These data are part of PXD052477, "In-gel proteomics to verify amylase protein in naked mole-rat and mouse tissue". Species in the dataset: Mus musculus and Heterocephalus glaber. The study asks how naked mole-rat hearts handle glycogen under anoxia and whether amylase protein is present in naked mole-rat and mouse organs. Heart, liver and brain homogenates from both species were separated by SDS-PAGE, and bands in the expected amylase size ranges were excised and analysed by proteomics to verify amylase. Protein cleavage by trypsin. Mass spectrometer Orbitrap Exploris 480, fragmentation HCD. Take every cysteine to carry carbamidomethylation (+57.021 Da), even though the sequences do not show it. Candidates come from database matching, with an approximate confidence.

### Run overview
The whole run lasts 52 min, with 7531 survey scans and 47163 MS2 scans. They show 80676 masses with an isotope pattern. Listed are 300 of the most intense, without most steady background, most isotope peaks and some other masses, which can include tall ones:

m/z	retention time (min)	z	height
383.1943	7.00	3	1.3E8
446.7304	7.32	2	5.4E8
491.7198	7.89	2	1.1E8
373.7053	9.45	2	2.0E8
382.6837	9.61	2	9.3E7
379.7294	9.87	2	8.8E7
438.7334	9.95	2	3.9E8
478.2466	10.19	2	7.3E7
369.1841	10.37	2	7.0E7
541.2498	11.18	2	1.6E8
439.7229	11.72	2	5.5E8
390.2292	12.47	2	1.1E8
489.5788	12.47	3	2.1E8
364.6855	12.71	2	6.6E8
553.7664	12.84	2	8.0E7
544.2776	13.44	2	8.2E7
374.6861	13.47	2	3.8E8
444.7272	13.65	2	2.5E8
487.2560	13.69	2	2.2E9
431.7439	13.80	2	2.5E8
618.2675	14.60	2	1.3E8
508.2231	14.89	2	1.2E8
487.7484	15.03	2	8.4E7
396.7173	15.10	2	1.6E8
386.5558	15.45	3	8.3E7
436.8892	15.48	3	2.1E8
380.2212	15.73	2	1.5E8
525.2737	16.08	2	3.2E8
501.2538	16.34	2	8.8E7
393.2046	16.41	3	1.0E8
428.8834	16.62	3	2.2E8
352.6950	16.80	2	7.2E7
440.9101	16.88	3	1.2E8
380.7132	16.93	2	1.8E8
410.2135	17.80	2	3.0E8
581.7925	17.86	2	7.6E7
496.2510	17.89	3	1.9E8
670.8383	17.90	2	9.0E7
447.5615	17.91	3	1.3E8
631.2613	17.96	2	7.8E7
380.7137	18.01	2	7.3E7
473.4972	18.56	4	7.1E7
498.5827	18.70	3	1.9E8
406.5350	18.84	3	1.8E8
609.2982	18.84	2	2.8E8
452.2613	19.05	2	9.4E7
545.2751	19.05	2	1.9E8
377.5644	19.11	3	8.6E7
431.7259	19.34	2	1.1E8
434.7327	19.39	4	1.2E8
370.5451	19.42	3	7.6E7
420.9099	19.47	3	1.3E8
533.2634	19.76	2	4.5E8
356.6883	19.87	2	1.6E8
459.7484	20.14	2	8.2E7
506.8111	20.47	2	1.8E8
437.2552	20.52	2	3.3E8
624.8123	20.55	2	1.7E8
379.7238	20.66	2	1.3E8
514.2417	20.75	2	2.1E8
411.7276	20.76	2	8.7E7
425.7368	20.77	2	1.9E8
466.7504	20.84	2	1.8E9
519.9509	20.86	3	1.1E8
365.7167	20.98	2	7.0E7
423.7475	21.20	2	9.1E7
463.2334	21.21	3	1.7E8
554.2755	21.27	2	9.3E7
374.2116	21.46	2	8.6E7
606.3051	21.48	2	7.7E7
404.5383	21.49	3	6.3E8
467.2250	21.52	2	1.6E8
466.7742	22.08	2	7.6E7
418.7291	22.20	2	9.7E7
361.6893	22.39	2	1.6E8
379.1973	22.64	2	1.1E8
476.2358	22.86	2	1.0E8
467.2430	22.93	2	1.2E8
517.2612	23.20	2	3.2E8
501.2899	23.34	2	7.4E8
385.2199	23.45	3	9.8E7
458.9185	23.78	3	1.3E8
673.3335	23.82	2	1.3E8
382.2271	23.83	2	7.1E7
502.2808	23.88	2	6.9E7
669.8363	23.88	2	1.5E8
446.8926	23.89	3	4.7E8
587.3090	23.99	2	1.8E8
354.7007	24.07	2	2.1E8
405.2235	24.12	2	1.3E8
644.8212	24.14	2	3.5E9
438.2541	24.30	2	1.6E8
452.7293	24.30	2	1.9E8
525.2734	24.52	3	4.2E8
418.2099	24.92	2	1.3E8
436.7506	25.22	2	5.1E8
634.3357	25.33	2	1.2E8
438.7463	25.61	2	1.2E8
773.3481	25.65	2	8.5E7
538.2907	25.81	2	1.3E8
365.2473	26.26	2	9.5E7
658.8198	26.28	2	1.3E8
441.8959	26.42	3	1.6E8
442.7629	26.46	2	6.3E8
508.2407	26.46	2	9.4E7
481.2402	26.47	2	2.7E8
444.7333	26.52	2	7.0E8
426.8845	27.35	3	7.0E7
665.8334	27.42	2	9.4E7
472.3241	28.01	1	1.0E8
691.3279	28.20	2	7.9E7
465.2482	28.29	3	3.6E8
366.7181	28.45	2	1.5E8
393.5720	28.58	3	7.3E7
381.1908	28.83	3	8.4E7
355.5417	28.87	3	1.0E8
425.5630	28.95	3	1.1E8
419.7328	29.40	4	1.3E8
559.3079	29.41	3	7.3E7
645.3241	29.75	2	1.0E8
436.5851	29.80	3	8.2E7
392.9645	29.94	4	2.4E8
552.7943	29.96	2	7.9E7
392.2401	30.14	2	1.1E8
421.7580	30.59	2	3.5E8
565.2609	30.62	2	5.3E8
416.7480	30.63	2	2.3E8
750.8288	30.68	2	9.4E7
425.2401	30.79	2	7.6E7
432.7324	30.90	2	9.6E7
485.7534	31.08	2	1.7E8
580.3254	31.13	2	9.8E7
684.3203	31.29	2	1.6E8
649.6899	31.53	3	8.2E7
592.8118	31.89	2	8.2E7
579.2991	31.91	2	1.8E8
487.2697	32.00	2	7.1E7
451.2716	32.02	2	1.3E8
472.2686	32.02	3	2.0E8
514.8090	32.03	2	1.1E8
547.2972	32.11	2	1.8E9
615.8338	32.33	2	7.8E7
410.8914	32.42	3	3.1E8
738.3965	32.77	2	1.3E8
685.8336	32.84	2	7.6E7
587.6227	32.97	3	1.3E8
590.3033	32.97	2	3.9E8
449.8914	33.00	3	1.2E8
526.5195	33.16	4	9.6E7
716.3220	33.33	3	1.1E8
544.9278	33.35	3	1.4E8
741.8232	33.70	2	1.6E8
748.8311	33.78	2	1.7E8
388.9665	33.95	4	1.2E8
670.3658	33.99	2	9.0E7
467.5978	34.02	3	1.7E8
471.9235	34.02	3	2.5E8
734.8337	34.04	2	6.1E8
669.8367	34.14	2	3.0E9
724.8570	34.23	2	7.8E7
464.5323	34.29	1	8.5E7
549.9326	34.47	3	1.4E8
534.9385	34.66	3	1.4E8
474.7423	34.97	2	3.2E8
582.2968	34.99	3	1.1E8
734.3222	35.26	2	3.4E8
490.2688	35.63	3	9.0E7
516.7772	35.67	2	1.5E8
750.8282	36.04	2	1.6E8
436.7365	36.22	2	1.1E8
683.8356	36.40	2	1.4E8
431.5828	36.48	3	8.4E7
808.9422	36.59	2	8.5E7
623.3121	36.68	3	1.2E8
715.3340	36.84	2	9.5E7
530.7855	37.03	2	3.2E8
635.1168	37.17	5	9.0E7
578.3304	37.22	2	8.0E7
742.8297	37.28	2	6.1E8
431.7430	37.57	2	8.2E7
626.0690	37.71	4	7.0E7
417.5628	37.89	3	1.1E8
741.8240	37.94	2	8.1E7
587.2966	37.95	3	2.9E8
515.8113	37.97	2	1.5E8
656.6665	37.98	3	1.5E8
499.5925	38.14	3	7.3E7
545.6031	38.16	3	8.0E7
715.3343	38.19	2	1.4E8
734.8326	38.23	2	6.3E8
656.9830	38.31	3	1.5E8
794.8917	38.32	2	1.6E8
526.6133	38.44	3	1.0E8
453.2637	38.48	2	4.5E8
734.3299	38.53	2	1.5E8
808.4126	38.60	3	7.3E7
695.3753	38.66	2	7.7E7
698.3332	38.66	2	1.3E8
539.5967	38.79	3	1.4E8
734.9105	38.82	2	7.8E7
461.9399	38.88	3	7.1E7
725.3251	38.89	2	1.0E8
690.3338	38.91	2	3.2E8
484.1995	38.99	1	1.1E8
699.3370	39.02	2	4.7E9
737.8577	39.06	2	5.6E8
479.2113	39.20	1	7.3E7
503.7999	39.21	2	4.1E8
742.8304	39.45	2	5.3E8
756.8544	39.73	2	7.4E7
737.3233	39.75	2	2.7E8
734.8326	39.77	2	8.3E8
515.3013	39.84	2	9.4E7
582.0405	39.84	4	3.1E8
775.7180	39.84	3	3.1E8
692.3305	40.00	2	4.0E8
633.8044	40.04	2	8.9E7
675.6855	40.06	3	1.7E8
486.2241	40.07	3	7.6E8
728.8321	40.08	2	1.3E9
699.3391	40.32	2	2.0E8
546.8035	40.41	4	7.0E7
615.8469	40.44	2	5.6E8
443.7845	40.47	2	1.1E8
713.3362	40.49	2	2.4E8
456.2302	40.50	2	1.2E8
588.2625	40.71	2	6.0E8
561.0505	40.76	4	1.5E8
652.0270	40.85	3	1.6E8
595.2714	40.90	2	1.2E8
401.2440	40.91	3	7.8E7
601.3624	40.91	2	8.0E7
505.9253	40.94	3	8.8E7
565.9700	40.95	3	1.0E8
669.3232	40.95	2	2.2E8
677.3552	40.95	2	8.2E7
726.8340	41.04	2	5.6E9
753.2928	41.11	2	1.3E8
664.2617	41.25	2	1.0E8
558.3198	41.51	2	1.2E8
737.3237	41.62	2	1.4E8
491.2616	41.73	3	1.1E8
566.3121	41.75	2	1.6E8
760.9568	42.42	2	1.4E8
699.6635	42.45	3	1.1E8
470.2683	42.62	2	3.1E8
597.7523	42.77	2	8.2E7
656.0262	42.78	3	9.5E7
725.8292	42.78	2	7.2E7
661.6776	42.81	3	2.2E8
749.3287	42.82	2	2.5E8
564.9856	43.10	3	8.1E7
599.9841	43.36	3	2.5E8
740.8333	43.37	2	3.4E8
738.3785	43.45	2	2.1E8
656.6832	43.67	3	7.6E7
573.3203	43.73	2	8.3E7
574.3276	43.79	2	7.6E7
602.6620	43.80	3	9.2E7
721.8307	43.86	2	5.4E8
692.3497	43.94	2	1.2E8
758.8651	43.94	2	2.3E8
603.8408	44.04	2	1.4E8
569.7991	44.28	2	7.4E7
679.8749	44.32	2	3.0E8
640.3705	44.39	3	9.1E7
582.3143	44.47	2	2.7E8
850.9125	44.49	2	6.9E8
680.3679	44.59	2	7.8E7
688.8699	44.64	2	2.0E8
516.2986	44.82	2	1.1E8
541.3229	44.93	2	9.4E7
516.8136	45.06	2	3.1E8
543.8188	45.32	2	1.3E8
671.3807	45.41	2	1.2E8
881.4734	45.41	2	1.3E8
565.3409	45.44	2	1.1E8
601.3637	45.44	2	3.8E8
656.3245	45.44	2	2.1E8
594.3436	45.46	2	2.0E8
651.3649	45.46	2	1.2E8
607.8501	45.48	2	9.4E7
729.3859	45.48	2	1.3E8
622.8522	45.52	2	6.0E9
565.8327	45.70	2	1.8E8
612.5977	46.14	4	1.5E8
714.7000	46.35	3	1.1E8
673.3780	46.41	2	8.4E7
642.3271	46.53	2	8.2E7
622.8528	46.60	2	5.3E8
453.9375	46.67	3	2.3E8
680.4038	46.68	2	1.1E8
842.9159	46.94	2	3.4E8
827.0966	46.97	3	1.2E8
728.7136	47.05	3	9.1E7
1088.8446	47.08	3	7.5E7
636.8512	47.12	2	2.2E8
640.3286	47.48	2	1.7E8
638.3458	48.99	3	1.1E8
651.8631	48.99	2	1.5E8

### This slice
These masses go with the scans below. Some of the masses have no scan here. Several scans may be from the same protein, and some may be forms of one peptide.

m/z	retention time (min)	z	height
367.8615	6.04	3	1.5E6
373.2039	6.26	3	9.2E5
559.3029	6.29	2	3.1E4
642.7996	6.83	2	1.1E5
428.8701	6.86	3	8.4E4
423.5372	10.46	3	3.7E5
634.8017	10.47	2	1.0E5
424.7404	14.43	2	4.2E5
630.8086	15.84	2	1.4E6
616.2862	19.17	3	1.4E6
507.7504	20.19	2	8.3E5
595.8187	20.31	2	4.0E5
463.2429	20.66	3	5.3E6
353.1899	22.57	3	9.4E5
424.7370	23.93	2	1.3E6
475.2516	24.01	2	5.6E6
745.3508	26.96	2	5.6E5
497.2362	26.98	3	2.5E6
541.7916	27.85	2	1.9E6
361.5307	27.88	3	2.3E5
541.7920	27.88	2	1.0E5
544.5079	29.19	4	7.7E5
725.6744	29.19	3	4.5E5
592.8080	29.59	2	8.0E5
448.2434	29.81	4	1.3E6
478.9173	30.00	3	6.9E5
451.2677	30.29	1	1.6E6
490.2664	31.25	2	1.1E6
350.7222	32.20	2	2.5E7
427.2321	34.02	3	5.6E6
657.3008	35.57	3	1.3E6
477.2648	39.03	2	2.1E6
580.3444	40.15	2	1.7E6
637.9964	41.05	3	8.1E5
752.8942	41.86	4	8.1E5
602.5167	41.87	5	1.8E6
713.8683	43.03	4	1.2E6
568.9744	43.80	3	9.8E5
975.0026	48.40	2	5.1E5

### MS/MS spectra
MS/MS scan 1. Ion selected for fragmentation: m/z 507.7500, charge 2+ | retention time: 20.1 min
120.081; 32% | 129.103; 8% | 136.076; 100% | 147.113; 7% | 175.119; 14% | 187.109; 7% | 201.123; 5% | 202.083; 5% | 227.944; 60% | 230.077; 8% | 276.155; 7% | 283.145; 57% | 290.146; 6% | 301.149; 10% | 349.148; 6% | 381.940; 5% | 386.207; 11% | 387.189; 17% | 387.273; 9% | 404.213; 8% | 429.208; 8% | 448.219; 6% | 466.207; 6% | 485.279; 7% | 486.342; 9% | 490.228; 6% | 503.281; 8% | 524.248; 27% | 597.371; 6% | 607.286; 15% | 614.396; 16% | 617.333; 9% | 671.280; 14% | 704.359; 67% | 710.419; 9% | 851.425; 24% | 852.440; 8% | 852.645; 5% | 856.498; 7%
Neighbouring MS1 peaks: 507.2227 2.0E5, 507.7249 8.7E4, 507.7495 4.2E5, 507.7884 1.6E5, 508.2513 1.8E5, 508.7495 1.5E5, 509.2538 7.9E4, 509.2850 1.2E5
Proposed peptide: YFSNVQEK, probability 99%
Explained peaks: 147.11 y1 | 276.16 y2 | 404.21 y3 | 503.28 y4 | 704.36 y6 | 851.43 y7 | 129.10 y1-H2O | 386.21 y3-H2O | 387.19 y3-NH3 | 283.15 a2 | 202.08 int SN | 301.15 int SNV | 349.15 int FSN | 429.21 int SNVQ | 448.22 int FSNV | 120.08 F immonium | 136.08 Y immonium

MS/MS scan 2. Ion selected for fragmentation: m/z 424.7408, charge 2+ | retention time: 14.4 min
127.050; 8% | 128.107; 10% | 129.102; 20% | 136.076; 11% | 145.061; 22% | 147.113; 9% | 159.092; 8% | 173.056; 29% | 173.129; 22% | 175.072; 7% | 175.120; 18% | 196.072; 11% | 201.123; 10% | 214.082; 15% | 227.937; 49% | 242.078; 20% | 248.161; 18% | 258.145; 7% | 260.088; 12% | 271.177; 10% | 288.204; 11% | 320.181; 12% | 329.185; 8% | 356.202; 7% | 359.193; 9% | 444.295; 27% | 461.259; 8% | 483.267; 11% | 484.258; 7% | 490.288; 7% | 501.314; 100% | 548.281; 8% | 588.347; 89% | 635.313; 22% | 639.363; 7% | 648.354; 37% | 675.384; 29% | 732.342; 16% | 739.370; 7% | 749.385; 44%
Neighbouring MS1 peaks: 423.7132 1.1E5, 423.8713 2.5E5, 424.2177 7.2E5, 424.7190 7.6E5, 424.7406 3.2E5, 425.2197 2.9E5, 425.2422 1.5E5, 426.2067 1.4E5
Proposed peptide: VTGTLETK, probability 65% / none of these, probability 35%
Explained peaks: 147.11 y1 | 248.16 y2 | 490.29 y4 | 648.35 y6 | 201.12 b2 | 258.15 b3 | 359.19 b4 | 129.10 y1-H2O | 173.13 a2
Probably co-isolated: DGSSGGVIR/2 at m/z 424.22, with 173.06 b2 | 175.12 y1 | 260.09 b3 | 288.20 y2 | 444.30 y4 | 501.31 y5 | 588.35 y6 | 675.38 y7

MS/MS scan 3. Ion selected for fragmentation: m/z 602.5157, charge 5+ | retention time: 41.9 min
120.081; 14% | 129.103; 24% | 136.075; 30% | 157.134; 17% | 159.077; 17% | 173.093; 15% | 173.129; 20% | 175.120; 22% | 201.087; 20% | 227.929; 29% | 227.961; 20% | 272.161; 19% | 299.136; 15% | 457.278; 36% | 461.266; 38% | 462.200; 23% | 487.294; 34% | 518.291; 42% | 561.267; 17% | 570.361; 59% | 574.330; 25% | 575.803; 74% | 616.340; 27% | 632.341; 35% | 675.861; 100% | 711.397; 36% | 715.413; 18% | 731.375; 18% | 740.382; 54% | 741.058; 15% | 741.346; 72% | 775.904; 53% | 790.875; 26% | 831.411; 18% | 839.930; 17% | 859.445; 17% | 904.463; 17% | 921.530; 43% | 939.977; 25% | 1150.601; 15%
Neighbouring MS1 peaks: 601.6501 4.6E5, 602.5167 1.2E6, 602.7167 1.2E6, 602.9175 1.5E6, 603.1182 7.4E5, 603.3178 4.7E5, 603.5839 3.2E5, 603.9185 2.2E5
Proposed peptide: GKTGLIPSNYVAEQAESIDNPLHEAAKR, probability 99%
Explained peaks: 175.12 y1 | 574.33 y5 | 711.40 y6 | 921.53 y8 | 461.27 y8(2+) | 518.29 y9(2+) | 1150.60 y10 | 575.80 y10(2+) | 632.34 y11(2+) | 675.86 y12(2+) | 740.38 y13(2+) | 775.90 y14(2+) | 839.93 y15(2+) | 904.46 y16(2+) | 939.98 y17(2+) | 457.28 b5 | 570.36 b6 | 731.38 y13-H2O(2+) | 831.41 y15-NH3(2+) | 159.08 int TG | 173.09 int AE-CO | 201.09 int AE | 272.16 int TGL | 299.14 int PSN | 462.20 int PSNY | 561.27 int PSNYV | 136.08 Y immonium

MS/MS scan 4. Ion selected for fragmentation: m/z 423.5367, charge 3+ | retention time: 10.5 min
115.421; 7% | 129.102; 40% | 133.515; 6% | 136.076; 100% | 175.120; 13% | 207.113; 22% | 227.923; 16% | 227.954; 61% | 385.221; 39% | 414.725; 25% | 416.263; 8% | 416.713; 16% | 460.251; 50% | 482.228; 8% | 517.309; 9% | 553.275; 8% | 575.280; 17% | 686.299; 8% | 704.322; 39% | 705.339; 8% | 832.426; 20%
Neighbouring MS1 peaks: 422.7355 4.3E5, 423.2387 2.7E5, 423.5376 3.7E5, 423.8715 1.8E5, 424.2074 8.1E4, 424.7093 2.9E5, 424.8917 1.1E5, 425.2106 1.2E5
Proposed peptide: YAAMKEGNQEK, probability 99%
Explained peaks: 575.28 y5 | 704.32 y6 | 832.43 y7 | 416.71 y7(2+) | 482.23 y8(2+) | 553.28 y10(2+) | 129.10 y1-H2O | 686.30 y6-H2O | 207.11 a2 | 136.08 Y immonium

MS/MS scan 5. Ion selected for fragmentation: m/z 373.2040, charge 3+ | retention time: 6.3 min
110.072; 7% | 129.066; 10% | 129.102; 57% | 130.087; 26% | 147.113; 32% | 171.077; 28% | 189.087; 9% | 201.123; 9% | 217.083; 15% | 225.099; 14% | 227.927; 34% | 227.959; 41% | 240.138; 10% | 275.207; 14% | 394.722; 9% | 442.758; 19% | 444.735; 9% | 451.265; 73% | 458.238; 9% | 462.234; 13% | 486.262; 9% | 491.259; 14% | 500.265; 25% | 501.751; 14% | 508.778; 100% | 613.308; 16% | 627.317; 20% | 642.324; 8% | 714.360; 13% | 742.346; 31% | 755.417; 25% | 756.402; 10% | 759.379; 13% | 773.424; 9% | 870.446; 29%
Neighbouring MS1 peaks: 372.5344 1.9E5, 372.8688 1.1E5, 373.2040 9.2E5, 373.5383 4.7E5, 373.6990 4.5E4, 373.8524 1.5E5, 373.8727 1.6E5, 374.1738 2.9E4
Proposed peptide: TDLRNNEKK, probability 99%
Explained peaks: 147.11 y1 | 275.21 y2 | 394.72 y6(2+) | 451.27 y7(2+) | 508.78 y8(2+) | 217.08 b2 | 486.26 b4 | 714.36 b6 | 129.10 y1-H2O | 130.09 y1-NH3 | 442.76 y7-NH3(2+) | 500.27 y8-NH3(2+) | 189.09 a2

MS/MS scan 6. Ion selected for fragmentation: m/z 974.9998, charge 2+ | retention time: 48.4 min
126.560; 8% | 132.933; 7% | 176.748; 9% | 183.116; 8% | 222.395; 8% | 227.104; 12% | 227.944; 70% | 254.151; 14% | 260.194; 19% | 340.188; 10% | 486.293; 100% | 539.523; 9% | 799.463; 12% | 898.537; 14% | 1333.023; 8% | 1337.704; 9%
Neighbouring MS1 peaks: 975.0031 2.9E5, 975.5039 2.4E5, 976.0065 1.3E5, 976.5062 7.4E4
Proposed peptide: ISAFEENM[+15.9949]IVEAIPELK, probability 90%
Explained peaks: 260.19 y2 | 486.29 y4 | 799.46 y7 | 898.54 y8 | 183.12 b2-H2O | 254.15 b3-H2O | 227.10 int PE | 340.19 int IPE

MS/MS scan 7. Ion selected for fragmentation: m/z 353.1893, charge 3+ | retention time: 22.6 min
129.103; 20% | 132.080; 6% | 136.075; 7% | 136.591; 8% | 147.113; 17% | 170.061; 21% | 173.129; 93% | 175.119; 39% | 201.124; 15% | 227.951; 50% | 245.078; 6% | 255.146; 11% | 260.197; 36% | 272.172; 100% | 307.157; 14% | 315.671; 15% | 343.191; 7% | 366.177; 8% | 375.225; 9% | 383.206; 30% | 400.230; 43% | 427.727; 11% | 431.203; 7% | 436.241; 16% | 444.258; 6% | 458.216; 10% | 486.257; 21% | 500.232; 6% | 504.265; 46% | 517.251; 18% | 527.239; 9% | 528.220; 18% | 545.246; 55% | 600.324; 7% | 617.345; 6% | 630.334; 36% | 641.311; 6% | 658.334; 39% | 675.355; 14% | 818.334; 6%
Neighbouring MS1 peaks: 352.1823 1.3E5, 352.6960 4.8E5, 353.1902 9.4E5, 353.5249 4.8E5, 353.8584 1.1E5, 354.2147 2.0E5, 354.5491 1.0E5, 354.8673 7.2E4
Proposed peptide: WRDSLQPR, probability 99%
Explained peaks: 175.12 y1 | 272.17 y2 | 136.59 y2(2+) | 400.23 y3 | 436.24 y7(2+) | 343.19 b2 | 458.22 b3 | 545.25 b4 | 658.33 b5 | 255.15 y2-NH3 | 383.21 y3-NH3 | 427.73 y7-NH3(2+) | 527.24 b4-H2O | 528.22 b4-NH3 | 641.31 b5-NH3 | 517.25 a4 | 630.33 a5 | 173.13 int SL-CO | 201.12 int SL

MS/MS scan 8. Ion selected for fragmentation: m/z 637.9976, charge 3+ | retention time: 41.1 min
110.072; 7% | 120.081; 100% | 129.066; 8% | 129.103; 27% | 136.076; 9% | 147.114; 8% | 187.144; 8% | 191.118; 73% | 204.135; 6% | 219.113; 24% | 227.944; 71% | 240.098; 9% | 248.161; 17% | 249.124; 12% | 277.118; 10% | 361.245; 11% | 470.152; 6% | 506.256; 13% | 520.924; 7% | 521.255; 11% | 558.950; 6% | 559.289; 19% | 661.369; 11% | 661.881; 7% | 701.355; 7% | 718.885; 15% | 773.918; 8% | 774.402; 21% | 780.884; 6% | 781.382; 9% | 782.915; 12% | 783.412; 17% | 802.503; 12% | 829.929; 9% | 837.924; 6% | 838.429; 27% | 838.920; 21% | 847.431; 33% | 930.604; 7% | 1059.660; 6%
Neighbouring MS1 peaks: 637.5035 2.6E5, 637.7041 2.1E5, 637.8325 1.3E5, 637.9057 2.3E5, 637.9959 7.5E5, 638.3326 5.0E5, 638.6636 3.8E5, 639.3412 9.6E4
Proposed peptide: AFEQDDFEKAKEILTK, probability 99%
Explained peaks: 147.11 y1 | 248.16 y2 | 361.25 y3 | 802.50 y7 | 930.60 y8 | 661.37 y11(2+) | 718.89 y12(2+) | 782.92 y13(2+) | 847.43 y14(2+) | 219.11 b2 | 129.10 y1-H2O | 773.92 y13-H2O(2+) | 774.40 y13-NH3(2+) | 838.43 y14-H2O(2+) | 838.92 y14-NH3(2+) | 191.12 a2 | 249.12 int FE-CO | 277.12 int FE | 120.08 F immonium | 783.41 y13(2+) isotope

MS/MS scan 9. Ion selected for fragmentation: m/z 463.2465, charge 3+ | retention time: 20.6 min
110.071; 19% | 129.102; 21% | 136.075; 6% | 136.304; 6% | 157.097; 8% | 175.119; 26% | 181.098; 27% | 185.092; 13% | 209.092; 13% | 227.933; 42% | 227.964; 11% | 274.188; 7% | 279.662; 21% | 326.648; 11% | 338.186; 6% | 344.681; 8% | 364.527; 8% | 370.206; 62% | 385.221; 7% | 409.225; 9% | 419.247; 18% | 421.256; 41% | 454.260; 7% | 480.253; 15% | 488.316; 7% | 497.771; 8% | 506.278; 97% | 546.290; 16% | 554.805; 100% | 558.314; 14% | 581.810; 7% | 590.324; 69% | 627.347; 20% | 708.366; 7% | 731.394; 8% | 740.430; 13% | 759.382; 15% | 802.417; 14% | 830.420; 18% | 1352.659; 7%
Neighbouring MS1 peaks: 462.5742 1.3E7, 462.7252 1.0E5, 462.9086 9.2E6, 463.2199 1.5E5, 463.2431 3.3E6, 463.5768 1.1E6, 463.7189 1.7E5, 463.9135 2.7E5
Proposed peptide: [-17.0265]-QPAPPREAHFVR, probability 99%
Explained peaks: 175.12 y1 | 274.19 y2 | 421.26 y3 | 558.31 y4 | 279.66 y4(2+) | 506.28 y8(2+) | 554.81 y9(2+) | 370.21 y9(3+) | 590.32 y10(2+) | 209.09 b2 | 759.38 b7 | 830.42 b8 | 497.77 y8-NH3(2+) | 546.29 y9-NH3(2+) | 581.81 y10-NH3(2+) | 181.10 a2 | 802.42 a8 | 480.25 int PPRE | 110.07 H immonium

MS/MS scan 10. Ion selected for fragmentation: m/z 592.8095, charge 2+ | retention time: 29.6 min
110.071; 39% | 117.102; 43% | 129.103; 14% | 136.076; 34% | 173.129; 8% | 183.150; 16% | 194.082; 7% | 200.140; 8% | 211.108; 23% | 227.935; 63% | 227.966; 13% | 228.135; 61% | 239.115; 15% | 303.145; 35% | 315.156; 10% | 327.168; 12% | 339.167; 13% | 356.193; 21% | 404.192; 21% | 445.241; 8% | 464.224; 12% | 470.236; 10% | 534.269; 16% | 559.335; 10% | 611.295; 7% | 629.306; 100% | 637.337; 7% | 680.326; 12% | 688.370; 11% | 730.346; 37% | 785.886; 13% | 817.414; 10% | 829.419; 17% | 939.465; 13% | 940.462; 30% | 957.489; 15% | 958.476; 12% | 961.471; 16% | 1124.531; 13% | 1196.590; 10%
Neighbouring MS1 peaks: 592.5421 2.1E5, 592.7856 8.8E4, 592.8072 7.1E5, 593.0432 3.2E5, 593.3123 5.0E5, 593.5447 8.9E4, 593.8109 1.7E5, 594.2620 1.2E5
Proposed peptide: VQQVTPQTHF, probability 99%
Explained peaks: 303.15 y2 | 404.19 y3 | 629.31 y5 | 315.16 y5(2+) | 730.35 y6 | 829.42 y7 | 957.49 y8 | 228.14 b2 | 356.19 b3 | 611.30 y5-H2O | 939.47 y8-H2O | 940.46 y8-NH3 | 470.24 y8-H2O(2+) | 534.27 y9-H2O(2+) | 211.11 b2-NH3 | 339.17 b3-NH3 | 200.14 a2 | 239.12 int TH | 327.17 int TPQ | 464.22 int PQTH | 110.07 H immonium

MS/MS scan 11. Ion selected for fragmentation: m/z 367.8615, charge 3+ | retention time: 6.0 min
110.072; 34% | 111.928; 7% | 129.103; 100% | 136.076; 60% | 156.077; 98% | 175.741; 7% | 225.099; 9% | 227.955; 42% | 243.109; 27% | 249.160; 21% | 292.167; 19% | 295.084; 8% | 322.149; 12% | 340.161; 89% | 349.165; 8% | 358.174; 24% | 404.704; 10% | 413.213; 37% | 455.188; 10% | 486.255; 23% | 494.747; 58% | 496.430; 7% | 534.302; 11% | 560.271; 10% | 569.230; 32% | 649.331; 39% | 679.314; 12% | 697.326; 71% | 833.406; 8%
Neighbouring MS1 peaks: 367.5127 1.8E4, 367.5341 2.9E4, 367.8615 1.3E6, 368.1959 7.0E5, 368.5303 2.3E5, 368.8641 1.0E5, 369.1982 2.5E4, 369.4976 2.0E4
Proposed peptide: IYKKNDPSH, probability 99%
Explained peaks: 156.08 y1 | 243.11 y2 | 340.16 y3 | 455.19 y4 | 569.23 y5 | 697.33 y6 | 349.17 y6(2+) | 413.21 y7(2+) | 494.75 y8(2+) | 225.10 y2-H2O | 322.15 y3-H2O | 679.31 y6-H2O | 404.70 y7-NH3(2+) | 249.16 a2 | 292.17 int YK | 358.17 int KND | 534.30 int YKKN | 110.07 H immonium | 136.08 Y immonium

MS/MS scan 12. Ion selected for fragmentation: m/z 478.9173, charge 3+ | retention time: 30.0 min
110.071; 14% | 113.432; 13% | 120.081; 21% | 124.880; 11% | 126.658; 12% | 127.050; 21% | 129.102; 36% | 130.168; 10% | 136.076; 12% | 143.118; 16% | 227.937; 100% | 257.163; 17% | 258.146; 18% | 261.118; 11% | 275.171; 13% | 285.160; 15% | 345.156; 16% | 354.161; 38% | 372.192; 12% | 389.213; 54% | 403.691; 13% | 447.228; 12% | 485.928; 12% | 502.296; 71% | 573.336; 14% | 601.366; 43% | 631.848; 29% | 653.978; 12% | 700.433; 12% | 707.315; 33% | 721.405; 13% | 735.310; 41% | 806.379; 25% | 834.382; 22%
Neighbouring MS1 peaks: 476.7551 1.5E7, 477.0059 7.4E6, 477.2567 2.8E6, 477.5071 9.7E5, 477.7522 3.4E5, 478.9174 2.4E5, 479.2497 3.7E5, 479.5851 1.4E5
Proposed peptide: GDSDRGFVVINQK, probability 99%
Explained peaks: 275.17 y2 | 389.21 y3 | 502.30 y4 | 601.37 y5 | 700.43 y6 | 631.85 y11(2+) | 735.31 b7 | 834.38 b8 | 129.10 y1-H2O | 257.16 y2-H2O | 258.15 y2-NH3 | 372.19 y3-NH3 | 707.32 a7 | 806.38 a8 | 120.08 F immonium

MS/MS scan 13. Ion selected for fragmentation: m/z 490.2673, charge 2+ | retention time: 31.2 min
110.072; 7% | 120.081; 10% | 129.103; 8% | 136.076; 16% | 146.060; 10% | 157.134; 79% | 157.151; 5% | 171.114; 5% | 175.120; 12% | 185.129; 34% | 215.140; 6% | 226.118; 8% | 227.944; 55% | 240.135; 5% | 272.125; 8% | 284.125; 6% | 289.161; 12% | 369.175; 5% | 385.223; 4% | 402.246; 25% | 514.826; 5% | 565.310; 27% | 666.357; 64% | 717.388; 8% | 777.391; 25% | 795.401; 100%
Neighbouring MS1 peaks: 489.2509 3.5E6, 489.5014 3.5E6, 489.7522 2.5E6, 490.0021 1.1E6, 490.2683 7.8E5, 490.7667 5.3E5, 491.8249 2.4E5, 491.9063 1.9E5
Proposed peptide: ALETYLNR, probability 99%
Explained peaks: 175.12 y1 | 289.16 y2 | 402.25 y3 | 565.31 y4 | 666.36 y5 | 795.40 y6 | 185.13 b2 | 385.22 y3-NH3 | 777.39 y6-H2O | 157.13 a2 | 136.08 Y immonium

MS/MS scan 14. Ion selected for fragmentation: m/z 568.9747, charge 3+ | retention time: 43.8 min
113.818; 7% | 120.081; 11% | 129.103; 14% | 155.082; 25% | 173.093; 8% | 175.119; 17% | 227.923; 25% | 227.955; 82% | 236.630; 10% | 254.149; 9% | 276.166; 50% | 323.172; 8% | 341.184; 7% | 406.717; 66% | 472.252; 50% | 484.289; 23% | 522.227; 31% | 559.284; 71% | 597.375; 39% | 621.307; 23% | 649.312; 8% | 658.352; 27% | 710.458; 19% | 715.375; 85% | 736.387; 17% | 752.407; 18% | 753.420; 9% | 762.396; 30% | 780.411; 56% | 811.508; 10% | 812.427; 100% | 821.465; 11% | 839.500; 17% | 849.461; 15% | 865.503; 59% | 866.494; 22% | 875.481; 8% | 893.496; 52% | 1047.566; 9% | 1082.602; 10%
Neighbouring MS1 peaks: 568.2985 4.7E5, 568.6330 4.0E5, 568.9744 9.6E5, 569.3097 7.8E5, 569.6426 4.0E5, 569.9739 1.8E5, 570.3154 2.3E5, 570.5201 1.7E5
Proposed peptide: IFRDFTLPGVSPAER, probability 99%
Explained peaks: 175.12 y1 | 472.25 y4 | 236.63 y4(2+) | 559.28 y5 | 658.35 y6 | 715.38 y7 | 812.43 y8 | 406.72 y8(2+) | 780.41 b6 | 893.50 b7 | 1047.57 b9 | 762.40 b6-H2O | 875.48 b7-H2O | 752.41 a6 | 155.08 int PG | 254.15 int PGV | 341.18 int PGVS | 120.08 F immonium

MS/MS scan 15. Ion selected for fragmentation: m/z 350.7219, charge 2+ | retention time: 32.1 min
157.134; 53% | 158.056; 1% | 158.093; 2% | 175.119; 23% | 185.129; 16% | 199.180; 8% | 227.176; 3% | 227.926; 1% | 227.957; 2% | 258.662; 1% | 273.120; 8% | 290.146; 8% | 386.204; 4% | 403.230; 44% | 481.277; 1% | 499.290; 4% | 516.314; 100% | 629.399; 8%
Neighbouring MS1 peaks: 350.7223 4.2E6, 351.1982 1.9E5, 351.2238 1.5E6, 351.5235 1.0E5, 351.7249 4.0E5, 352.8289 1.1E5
Proposed peptide: AILQGAK, probability 65% / none of these, probability 35%
Explained peaks: 403.23 y4 | 516.31 y5 | 258.66 y5(2+) | 629.40 y6 | 185.13 b2 | 386.20 y4-NH3 | 499.29 y5-NH3 | 157.13 a2 | 199.18 int IL-CO | 227.18 int IL

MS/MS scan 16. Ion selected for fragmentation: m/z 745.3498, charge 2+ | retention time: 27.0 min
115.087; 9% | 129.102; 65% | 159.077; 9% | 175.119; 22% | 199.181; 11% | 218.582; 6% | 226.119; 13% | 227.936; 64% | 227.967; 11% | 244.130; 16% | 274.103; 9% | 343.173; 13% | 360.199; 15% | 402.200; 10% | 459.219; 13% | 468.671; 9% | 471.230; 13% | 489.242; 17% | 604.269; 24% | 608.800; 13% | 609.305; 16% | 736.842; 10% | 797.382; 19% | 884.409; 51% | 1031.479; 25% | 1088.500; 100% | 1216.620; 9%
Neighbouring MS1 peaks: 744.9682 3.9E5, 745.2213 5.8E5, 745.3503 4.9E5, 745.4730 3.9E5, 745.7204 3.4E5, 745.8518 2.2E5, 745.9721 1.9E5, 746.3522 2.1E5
Proposed peptide: TGDKGFSSTFTGER, probability 99%
Explained peaks: 175.12 y1 | 609.31 y5 | 797.38 y7 | 884.41 y8 | 1031.48 y9 | 1088.50 y10 | 608.80 y11(2+) | 159.08 b2 | 274.10 b3 | 402.20 b4 | 459.22 b5 | 343.17 y3-H2O | 736.84 precursor-NH3(2+) | 244.13 int DK

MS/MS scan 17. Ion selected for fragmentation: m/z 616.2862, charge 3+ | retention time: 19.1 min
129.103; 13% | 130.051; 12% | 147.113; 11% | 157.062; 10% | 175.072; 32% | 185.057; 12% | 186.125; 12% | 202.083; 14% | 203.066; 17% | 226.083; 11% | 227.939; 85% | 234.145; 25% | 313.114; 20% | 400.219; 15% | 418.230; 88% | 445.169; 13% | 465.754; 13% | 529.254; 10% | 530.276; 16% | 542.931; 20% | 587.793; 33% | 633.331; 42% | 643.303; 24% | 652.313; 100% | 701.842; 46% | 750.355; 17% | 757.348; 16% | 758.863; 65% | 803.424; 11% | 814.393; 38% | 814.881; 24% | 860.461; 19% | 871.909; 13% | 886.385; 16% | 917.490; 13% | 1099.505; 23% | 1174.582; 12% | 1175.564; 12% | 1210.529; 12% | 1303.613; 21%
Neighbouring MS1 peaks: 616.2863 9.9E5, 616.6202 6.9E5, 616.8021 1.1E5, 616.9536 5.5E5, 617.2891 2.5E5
Proposed peptide: DSQNVEDEDRIQPSSK, probability 99%
Explained peaks: 147.11 y1 | 234.15 y2 | 418.23 y4 | 465.75 y8(2+) | 530.28 y9(2+) | 1174.58 y10 | 587.79 y10(2+) | 1303.61 y11 | 652.31 y11(2+) | 701.84 y12(2+) | 758.86 y13(2+) | 203.07 b2 | 445.17 b4 | 129.10 y1-H2O | 400.22 y4-H2O | 643.30 y11-H2O(2+) | 750.36 y13-NH3(2+) | 185.06 b2-H2O | 313.11 b3-H2O | 175.07 a2

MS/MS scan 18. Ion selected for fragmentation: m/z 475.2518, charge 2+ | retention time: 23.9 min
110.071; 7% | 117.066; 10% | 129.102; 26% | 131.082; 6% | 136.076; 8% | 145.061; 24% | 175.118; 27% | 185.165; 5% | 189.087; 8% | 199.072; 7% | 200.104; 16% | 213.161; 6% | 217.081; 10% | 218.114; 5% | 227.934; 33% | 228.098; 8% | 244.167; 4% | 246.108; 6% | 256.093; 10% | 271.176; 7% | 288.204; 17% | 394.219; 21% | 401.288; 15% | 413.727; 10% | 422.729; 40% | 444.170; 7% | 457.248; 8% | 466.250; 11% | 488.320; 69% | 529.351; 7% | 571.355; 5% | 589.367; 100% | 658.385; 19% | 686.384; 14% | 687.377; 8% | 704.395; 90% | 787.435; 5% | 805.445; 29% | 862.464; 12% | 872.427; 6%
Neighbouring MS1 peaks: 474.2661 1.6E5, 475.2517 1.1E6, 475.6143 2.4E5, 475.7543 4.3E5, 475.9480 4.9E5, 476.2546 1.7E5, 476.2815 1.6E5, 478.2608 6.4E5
Proposed peptide: SGTDTSLIR, probability 99%
Explained peaks: 175.12 y1 | 288.20 y2 | 401.29 y3 | 488.32 y4 | 589.37 y5 | 704.40 y6 | 805.45 y7 | 862.46 y8 | 145.06 b2 | 246.11 b3 | 271.18 y2-NH3 | 571.36 y5-H2O | 686.38 y6-H2O | 787.44 y7-H2O | 394.22 y7-H2O(2+) | 422.73 y8-H2O(2+) | 228.10 b3-H2O | 444.17 b5-H2O | 117.07 a2 | 218.11 a3 | 466.25 precursor-H2O(2+) | 189.09 int TS | 199.07 int TD-H2O | 217.08 int TD

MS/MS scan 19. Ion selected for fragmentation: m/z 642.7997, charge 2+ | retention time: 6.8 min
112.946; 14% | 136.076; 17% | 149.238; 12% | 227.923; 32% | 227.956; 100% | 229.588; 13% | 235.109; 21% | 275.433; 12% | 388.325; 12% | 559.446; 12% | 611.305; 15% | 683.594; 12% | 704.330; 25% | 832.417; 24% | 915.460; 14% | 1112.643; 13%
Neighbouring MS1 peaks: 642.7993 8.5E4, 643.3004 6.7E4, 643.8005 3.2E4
Proposed peptide: YAAM[+15.9949]KEGNQEK, probability 90%
Explained peaks: 704.33 y6 | 832.42 y7 | 235.11 b2 | 136.08 Y immonium

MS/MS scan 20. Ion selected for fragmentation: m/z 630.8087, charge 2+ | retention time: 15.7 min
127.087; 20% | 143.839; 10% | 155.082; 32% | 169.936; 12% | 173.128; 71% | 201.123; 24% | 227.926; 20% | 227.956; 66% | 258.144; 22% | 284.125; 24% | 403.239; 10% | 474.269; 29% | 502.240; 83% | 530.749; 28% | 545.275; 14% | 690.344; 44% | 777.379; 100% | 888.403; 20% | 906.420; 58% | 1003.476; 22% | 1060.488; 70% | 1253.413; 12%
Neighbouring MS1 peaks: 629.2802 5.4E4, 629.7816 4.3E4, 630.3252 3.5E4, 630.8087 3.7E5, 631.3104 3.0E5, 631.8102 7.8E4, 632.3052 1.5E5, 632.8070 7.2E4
Proposed peptide: SLGPESSEAQQK, probability 99%
Explained peaks: 474.27 y4 | 690.34 y6 | 777.38 y7 | 906.42 y8 | 1003.48 y9 | 502.24 y9(2+) | 1060.49 y10 | 530.75 y10(2+) | 201.12 b2 | 258.14 b3 | 888.40 y8-H2O | 173.13 a2 | 127.09 int GP-CO | 155.08 int GP | 284.13 int GPE

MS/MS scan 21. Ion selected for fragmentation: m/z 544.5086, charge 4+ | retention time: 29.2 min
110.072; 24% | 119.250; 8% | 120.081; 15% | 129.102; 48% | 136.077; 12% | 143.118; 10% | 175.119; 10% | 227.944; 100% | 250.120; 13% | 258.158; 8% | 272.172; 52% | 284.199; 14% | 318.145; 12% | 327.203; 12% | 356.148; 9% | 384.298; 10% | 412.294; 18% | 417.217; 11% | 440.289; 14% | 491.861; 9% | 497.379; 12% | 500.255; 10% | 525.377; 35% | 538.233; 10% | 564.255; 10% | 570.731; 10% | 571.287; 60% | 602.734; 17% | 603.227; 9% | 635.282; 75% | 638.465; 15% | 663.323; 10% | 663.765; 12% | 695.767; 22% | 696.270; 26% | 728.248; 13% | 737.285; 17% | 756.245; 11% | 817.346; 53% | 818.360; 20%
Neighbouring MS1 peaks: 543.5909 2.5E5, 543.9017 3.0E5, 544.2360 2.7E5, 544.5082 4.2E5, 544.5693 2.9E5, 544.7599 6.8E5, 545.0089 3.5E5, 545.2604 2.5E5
Proposed peptide: LKGIIIM[+15.9949]GEDDDSHPSEM[+15.9949]R, probability 90%
Explained peaks: 175.12 y1 | 538.23 y4 | 635.28 y5 | 318.15 y5(2+) | 602.73 y10(2+) | 695.77 y12(2+) | 412.29 b4 | 525.38 b5 | 638.47 b6 | 258.16 y2-CH4SO | 571.29 y5-CH4SO | 570.73 y10-CH4SO(2+) | 663.77 y12-CH4SO(2+) | 384.30 a4 | 284.20 int GII | 110.07 H immonium | 696.27 y12(2+) isotope

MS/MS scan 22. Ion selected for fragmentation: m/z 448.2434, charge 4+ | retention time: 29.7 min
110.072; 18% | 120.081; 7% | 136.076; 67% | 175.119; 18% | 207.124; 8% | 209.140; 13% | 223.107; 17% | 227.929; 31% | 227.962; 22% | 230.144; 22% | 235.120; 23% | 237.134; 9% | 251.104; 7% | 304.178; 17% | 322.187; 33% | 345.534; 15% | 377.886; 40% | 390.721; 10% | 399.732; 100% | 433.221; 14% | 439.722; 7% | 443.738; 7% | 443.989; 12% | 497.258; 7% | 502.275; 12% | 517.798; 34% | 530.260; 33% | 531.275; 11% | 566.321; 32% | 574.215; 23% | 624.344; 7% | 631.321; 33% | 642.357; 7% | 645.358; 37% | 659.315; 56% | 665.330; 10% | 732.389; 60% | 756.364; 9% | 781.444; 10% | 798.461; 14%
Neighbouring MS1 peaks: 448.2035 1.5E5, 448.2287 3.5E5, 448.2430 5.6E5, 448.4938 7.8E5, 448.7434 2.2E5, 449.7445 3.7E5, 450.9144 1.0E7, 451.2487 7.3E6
Proposed peptide: RFPEEPHVPLEQRR, probability 90%
Explained peaks: 175.12 y1 | 230.14 y3(2+) | 798.46 y6 | 399.73 y6(2+) | 517.80 y8(2+) | 345.53 y8(3+) | 566.32 y9(2+) | 377.89 y9(3+) | 304.18 b2 | 659.32 b5 | 756.36 b6 | 631.32 a5 | 443.74 precursor-H2O(4+) | 443.99 precursor-NH3(4+) | 207.12 int PH-CO | 209.14 int HV-CO | 235.12 int PH | 237.13 int HV | 624.34 int PLEQR | 110.07 H immonium | 120.08 F immonium

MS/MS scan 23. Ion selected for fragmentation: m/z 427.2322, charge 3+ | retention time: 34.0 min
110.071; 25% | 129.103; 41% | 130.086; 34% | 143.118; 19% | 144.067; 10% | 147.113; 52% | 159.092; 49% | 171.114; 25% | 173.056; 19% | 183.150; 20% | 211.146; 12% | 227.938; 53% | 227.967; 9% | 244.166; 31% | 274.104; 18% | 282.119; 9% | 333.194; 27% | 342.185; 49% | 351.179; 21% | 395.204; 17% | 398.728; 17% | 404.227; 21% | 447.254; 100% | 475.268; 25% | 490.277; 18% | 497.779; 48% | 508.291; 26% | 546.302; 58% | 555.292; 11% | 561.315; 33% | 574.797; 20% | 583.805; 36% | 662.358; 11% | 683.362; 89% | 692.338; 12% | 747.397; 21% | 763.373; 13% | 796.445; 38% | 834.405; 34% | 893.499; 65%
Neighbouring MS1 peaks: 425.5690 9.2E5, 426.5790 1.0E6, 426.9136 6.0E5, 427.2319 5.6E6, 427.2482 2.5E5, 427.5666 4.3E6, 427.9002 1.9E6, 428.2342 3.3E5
Proposed peptide: LGDTPLHAAAWK, probability 99%
Explained peaks: 147.11 y1 | 333.19 y2 | 404.23 y3 | 475.27 y4 | 546.30 y5 | 683.36 y6 | 342.19 y6(2+) | 796.45 y7 | 398.73 y7(2+) | 893.50 y8 | 447.25 y8(2+) | 497.78 y9(2+) | 555.29 y10(2+) | 583.81 y11(2+) | 171.11 b2 | 129.10 y1-H2O | 130.09 y1-NH3 | 574.80 y11-H2O(2+) | 143.12 a2 | 173.06 int GD | 183.15 int PL-CO | 211.15 int PL | 274.10 int GDT | 351.18 int HAAA | 490.28 int PLHAA | 561.32 int PLHAAA | 110.07 H immonium | 159.09 W immonium

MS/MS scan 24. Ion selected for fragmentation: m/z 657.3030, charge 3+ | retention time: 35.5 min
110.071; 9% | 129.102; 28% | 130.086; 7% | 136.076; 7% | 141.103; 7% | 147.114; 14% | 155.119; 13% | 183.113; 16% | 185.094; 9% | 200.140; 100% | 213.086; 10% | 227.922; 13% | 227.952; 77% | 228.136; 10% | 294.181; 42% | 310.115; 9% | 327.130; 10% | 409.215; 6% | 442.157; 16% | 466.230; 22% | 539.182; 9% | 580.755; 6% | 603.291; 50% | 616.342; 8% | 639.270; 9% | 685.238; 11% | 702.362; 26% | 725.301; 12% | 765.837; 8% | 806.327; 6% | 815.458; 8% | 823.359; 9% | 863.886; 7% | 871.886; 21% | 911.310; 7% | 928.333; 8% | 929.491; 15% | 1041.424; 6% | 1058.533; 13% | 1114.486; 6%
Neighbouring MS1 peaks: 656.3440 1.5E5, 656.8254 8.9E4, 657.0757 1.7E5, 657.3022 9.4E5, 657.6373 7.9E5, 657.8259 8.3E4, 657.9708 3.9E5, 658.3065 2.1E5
Proposed peptide: NLPDNDNEENLVHGDFK, probability 99%
Explained peaks: 147.11 y1 | 294.18 y2 | 409.22 y3 | 466.23 y4 | 603.29 y5 | 702.36 y6 | 815.46 y7 | 929.49 y8 | 1058.53 y9 | 765.84 y13(2+) | 823.36 y14(2+) | 871.89 y15(2+) | 228.14 b2 | 1041.42 b9 | 129.10 y1-H2O | 130.09 y1-NH3 | 200.14 a2 | 185.09 int PD-CO | 213.09 int PD | 310.12 int HGD | 327.13 int PDN | 442.16 int PDND | 110.07 H immonium

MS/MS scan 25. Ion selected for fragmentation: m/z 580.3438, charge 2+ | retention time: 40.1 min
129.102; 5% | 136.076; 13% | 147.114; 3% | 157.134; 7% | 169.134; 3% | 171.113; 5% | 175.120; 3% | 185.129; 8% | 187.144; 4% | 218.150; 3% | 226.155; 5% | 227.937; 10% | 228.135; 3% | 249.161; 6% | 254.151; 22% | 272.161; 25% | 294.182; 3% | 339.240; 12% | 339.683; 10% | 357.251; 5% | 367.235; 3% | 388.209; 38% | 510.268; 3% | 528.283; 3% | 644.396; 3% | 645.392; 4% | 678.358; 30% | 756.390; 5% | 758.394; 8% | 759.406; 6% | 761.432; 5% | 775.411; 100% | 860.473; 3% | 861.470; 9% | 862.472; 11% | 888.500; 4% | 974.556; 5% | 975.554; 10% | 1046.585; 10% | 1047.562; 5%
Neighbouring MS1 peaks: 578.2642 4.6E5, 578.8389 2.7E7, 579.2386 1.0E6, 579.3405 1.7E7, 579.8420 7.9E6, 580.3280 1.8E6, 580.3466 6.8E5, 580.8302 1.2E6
Proposed peptide: not identified

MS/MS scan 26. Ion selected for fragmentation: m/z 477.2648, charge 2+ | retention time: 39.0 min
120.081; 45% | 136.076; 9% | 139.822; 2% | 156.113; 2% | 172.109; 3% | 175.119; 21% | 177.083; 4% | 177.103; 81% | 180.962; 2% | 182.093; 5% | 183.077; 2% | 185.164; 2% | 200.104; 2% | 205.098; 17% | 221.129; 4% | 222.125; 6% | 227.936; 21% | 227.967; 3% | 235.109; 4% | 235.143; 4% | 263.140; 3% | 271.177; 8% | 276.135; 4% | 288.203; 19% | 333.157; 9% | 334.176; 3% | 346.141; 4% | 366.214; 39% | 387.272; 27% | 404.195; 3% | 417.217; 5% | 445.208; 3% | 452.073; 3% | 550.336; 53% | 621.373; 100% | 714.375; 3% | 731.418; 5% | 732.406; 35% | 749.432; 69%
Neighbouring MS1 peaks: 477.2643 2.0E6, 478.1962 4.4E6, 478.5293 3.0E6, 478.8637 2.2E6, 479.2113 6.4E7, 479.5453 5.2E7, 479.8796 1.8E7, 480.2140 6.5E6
Proposed peptide: GFQAYVLR, probability 99%
Explained peaks: 175.12 y1 | 288.20 y2 | 387.27 y3 | 550.34 y4 | 621.37 y5 | 749.43 y6 | 205.10 b2 | 333.16 b3 | 404.20 b4 | 271.18 y2-NH3 | 732.41 y6-NH3 | 177.10 a2 | 172.11 int QA-CO | 200.10 int QA | 235.11 int AY | 235.14 int YV-CO | 263.14 int YV | 276.14 int FQ | 334.18 int AYV | 120.08 F immonium | 136.08 Y immonium

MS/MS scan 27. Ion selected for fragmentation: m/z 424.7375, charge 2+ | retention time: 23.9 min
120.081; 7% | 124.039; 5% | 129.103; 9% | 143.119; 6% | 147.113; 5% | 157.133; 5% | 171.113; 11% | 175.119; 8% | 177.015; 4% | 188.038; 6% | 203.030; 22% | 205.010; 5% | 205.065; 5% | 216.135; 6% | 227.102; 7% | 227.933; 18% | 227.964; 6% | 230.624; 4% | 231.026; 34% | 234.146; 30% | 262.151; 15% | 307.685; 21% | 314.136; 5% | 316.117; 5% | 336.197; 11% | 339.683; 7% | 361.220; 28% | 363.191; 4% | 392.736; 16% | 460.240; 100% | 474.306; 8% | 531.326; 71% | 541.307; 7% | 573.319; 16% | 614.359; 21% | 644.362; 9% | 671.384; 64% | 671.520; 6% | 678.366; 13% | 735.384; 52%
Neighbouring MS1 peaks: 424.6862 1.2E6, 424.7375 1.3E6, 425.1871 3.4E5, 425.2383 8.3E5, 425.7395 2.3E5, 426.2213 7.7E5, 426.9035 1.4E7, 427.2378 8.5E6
Proposed peptide: LGM[+15.9949]GLVSR, probability 99%
Explained peaks: 175.12 y1 | 262.15 y2 | 361.22 y3 | 474.31 y4 | 531.33 y5 | 678.37 y6 | 339.68 y6(2+) | 735.38 y7 | 171.11 b2 | 614.36 y6-CH4SO | 307.69 y6-CH4SO(2+) | 671.38 y7-CH4SO | 143.12 a2 | 392.74 precursor-CH4SO(2+)

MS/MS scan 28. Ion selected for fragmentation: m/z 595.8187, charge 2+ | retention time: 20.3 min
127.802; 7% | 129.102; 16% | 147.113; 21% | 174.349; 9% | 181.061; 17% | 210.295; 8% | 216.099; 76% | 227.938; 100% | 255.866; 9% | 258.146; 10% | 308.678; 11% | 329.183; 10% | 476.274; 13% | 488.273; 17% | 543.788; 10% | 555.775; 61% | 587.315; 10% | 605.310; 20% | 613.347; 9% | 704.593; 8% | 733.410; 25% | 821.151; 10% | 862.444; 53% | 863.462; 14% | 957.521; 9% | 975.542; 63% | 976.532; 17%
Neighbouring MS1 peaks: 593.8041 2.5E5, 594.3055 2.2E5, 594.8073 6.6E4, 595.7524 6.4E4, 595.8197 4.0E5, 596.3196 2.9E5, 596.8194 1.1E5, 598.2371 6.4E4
Proposed peptide: SQIEKELSEK, probability 99%
Explained peaks: 147.11 y1 | 476.27 y4 | 605.31 y5 | 733.41 y6 | 975.54 y8 | 488.27 y8(2+) | 216.10 b2 | 329.18 b3 | 129.10 y1-H2O | 258.15 y2-H2O | 957.52 y8-H2O | 543.79 y9-NH3(2+)

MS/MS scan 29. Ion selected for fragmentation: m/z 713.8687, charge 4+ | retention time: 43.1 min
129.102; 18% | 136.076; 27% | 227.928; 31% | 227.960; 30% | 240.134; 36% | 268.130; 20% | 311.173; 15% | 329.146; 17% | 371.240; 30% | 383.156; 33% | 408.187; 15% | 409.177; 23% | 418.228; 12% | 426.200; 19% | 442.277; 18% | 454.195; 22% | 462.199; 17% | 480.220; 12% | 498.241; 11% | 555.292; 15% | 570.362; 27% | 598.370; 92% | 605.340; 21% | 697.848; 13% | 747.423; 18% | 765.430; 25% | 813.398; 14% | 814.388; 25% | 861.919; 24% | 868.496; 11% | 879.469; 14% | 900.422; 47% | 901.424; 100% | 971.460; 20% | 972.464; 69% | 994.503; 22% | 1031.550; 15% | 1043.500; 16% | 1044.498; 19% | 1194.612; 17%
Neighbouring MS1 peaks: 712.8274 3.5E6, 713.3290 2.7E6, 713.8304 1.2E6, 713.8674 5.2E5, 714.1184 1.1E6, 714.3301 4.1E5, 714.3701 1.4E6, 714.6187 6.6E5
Relative to scan 3, this peptide measures about 156.10 Da lighter. Shared peaks include that scan's b6. Moved by the same mass, divided by the ion's charge: scan 3's y5 to 418.23 (y4 here), y6 to 555.29 (y5 here), y8 to 765.43 (y7 here), y10 to 994.50 (y9 here), y14(2+) to 697.85 (y13(2+) here).
Proposed peptide: GKTGLIPSNYVAEQAESIDNPLHEAAK, probability 90%
Explained peaks: 418.23 y4 | 555.29 y5 | 765.43 y7 | 879.47 y8 | 994.50 y9 | 1194.61 y11 | 697.85 y13(2+) | 861.92 y16(2+) | 570.36 b6 | 868.50 b9 | 1031.55 b10 | 1044.50 b20(2+) | 129.10 y1-H2O | 747.42 y7-H2O | 329.15 int AEQ | 462.20 int PSNY | 136.08 Y immonium

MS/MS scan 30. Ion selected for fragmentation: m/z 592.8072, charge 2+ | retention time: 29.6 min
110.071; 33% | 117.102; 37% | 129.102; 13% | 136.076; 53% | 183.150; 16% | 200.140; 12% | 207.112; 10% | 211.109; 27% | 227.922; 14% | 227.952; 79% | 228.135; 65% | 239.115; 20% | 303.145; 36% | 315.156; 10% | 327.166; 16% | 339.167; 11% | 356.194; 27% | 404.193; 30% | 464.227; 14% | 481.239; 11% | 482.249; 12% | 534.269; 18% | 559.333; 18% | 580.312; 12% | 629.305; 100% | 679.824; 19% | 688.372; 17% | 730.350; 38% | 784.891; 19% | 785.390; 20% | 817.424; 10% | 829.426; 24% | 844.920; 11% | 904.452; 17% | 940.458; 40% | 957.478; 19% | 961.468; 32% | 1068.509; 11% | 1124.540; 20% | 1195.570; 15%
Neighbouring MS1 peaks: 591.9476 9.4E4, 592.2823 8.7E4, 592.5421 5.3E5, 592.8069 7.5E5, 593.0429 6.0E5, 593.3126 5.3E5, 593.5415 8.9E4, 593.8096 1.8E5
The same precursor as scan 10 and at about the same time. The peaks in common include scan 10's b3, y2, y3, y5, y5(2+), y6, y7 and y8.
Proposed peptide: VQQVTPQTHF, probability 99%
Explained peaks: 303.15 y2 | 404.19 y3 | 629.31 y5 | 315.16 y5(2+) | 730.35 y6 | 829.43 y7 | 957.48 y8 | 228.14 b2 | 356.19 b3 | 940.46 y8-NH3 | 1068.51 y9-NH3 | 534.27 y9-H2O(2+) | 211.11 b2-NH3 | 339.17 b3-NH3 | 200.14 a2 | 239.12 int TH | 327.17 int TPQ | 464.23 int PQTH | 110.07 H immonium

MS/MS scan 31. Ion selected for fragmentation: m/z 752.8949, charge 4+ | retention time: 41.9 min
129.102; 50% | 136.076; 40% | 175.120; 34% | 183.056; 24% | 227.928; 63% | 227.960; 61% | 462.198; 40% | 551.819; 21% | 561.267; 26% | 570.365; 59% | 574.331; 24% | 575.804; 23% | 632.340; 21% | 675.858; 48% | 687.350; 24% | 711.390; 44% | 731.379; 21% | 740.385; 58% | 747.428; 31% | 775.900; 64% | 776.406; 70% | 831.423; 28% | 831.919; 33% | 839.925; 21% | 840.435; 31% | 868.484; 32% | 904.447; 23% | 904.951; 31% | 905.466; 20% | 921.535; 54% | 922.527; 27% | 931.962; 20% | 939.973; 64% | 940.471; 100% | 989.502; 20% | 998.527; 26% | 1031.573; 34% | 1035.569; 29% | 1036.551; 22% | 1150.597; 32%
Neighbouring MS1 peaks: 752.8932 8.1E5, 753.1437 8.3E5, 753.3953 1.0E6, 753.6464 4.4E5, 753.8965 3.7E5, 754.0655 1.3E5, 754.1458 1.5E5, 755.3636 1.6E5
Same neutral mass as scan 3, in a different charge state and at about the same time. The peaks in common include that scan's y10(2+), y11(2+), y12(2+), y13(2+), y14(2+), y15(2+), y16(2+) and y17(2+).
Proposed peptide: GKTGLIPSNYVAEQAESIDNPLHEAAKR, probability 99%
Explained peaks: 175.12 y1 | 574.33 y5 | 711.39 y6 | 921.54 y8 | 1035.57 y9 | 1150.60 y10 | 575.80 y10(2+) | 632.34 y11(2+) | 675.86 y12(2+) | 740.39 y13(2+) | 775.90 y14(2+) | 839.93 y15(2+) | 904.45 y16(2+) | 939.97 y17(2+) | 989.50 y18(2+) | 570.37 b6 | 868.48 b9 | 731.38 y13-H2O(2+) | 831.42 y15-NH3(2+) | 462.20 int PSNY | 561.27 int PSNYV | 136.08 Y immonium | 776.41 y14(2+) isotope | 831.92 y15-NH3(2+) isotope | 904.95 y16(2+) isotope | 940.47 y17(2+) isotope

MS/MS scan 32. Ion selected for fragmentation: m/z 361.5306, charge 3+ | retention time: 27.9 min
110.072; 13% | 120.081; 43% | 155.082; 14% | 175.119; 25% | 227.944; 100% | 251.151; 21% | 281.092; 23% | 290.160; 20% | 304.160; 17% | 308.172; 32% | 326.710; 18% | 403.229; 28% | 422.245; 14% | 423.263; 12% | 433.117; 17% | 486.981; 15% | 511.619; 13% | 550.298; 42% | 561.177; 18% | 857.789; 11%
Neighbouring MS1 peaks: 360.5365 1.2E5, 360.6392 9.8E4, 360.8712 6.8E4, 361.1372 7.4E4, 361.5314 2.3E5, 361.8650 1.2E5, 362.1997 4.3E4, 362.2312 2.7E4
Proposed peptide: HLGPQFVER, probability 99%
Explained peaks: 175.12 y1 | 304.16 y2 | 403.23 y3 | 550.30 y4 | 251.15 b2 | 308.17 b3 | 290.16 b3-H2O | 155.08 int GP | 110.07 H immonium | 120.08 F immonium

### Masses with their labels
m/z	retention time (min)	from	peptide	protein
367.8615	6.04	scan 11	IYKKNDPSH	MMAB
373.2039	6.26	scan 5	TDLRNNEKK	OSTF1
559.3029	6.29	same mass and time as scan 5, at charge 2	TDLRNNEKK	OSTF1
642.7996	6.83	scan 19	YAAM[+15.9949]KEGNQEK	MMAB
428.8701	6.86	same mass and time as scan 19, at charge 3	YAAM[+15.9949]KEGNQEK	MMAB
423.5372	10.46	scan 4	YAAMKEGNQEK	MMAB
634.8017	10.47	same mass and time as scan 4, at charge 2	YAAMKEGNQEK	MMAB
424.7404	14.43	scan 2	VTGTLETK (uncertain)	VDAC2, if the peptide is right
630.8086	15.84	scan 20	SLGPESSEAQQK	Arfgap2
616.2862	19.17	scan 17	DSQNVEDEDRIQPSSK	MMAB
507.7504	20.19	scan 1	YFSNVQEK	HSCB
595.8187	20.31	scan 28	SQIEKELSEK	HSCB
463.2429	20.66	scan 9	[-17.0265]-QPAPPREAHFVR	Rpl21
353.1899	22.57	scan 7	WRDSLQPR	Serpina3
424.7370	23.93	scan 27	LGM[+15.9949]GLVSR	Arfgap2
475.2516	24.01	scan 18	SGTDTSLIR	Cct6a
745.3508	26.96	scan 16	TGDKGFSSTFTGER	MMAB
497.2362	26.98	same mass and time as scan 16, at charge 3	TGDKGFSSTFTGER	MMAB
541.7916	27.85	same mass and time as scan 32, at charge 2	HLGPQFVER	NT5C
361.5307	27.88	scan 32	HLGPQFVER	NT5C
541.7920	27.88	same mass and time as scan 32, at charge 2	HLGPQFVER	NT5C
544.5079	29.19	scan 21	LKGIIIM[+15.9949]GEDDDSHPSEM[+15.9949]R	Pithd1
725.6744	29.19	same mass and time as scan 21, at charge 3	LKGIIIM[+15.9949]GEDDDSHPSEM[+15.9949]R	Pithd1
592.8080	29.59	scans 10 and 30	VQQVTPQTHF	Pithd1
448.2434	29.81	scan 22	RFPEEPHVPLEQRR	NT5C
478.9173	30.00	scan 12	GDSDRGFVVINQK	Cct6a
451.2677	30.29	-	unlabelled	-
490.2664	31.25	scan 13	ALETYLNR	Acad11
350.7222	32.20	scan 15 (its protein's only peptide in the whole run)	AILQGAK (uncertain)	Gabra2, if the peptide is right (rests on one peptide)
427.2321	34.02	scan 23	LGDTPLHAAAWK	OSTF1
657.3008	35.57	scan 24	NLPDNDNEENLVHGDFK	Acad11
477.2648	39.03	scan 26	GFQAYVLR	Acad11
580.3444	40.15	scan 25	unlabelled	-
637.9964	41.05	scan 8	AFEQDDFEKAKEILTK	HSCB
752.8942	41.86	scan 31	GKTGLIPSNYVAEQAESIDNPLHEAAKR	OSTF1
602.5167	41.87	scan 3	GKTGLIPSNYVAEQAESIDNPLHEAAKR	OSTF1
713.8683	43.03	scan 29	GKTGLIPSNYVAEQAESIDNPLHEAAK	OSTF1
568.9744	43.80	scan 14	IFRDFTLPGVSPAER	Acad11
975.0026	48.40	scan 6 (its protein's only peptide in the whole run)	ISAFEENM[+15.9949]IVEAIPELK	MDH2 (rests on one peptide)

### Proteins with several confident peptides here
- Scans 1, 8 and 28: 3 peptides of Iron-sulfur cluster co-chaperone protein HscB (HSCB, A0A0P6J7F1, Heterocephalus glaber). These scans cover residues 110-119, 202-217 and 220-227 of its 235 residues.
- Scans 3, 5, 23, 29 and 31: 4 peptides of Osteoclast-stimulating factor 1 (OSTF1, A0A0P6JXJ8, Heterocephalus glaber). These scans cover residues 56-83, 139-150 and 166-174 of its 214 residues.
- Scans 4, 11, 16, 17 and 19: 4 peptides of Corrinoid adenosyltransferase MMAB (MMAB, A0A0P6IY56, Heterocephalus glaber). These scans cover residues 83-98, 109-122 and 273-292 of its 292 residues.
- Scans 10, 21 and 30: 2 peptides of PITH domain-containing protein 1 (Pithd1, A0AAX6PF94, Heterocephalus glaber). These scans cover residues 88-106 and 200-209 of its 211 residues.
- Scans 12 and 18: 2 peptides of T-complex protein 1 subunit zeta (Cct6a, G5ASS3, Heterocephalus glaber). These scans cover residues 200-208 and 283-295 of its 531 residues.
- Scans 13, 14, 24 and 26: 4 peptides of Acyl-CoA dehydrogenase family member 11 (Acad11, A0AAX6RS55, Heterocephalus glaber). These scans cover residues 25-32, 85-92, 150-164 and 230-246 of its 822 residues.
- Scans 20 and 27: 2 peptides of ADP-ribosylation factor GTPase-activating protein 2 (Arfgap2, A0AAX6PH42, Heterocephalus glaber). These scans cover residues 318-325 and 424-435 of its 532 residues.
- Scans 22 and 32: 2 peptides of 5'(3')-deoxyribonucleotidase, cytosolic type (NT5C, G5BNC4, Heterocephalus glaber). These scans cover residues 30-43 and 120-128 of its 202 residues.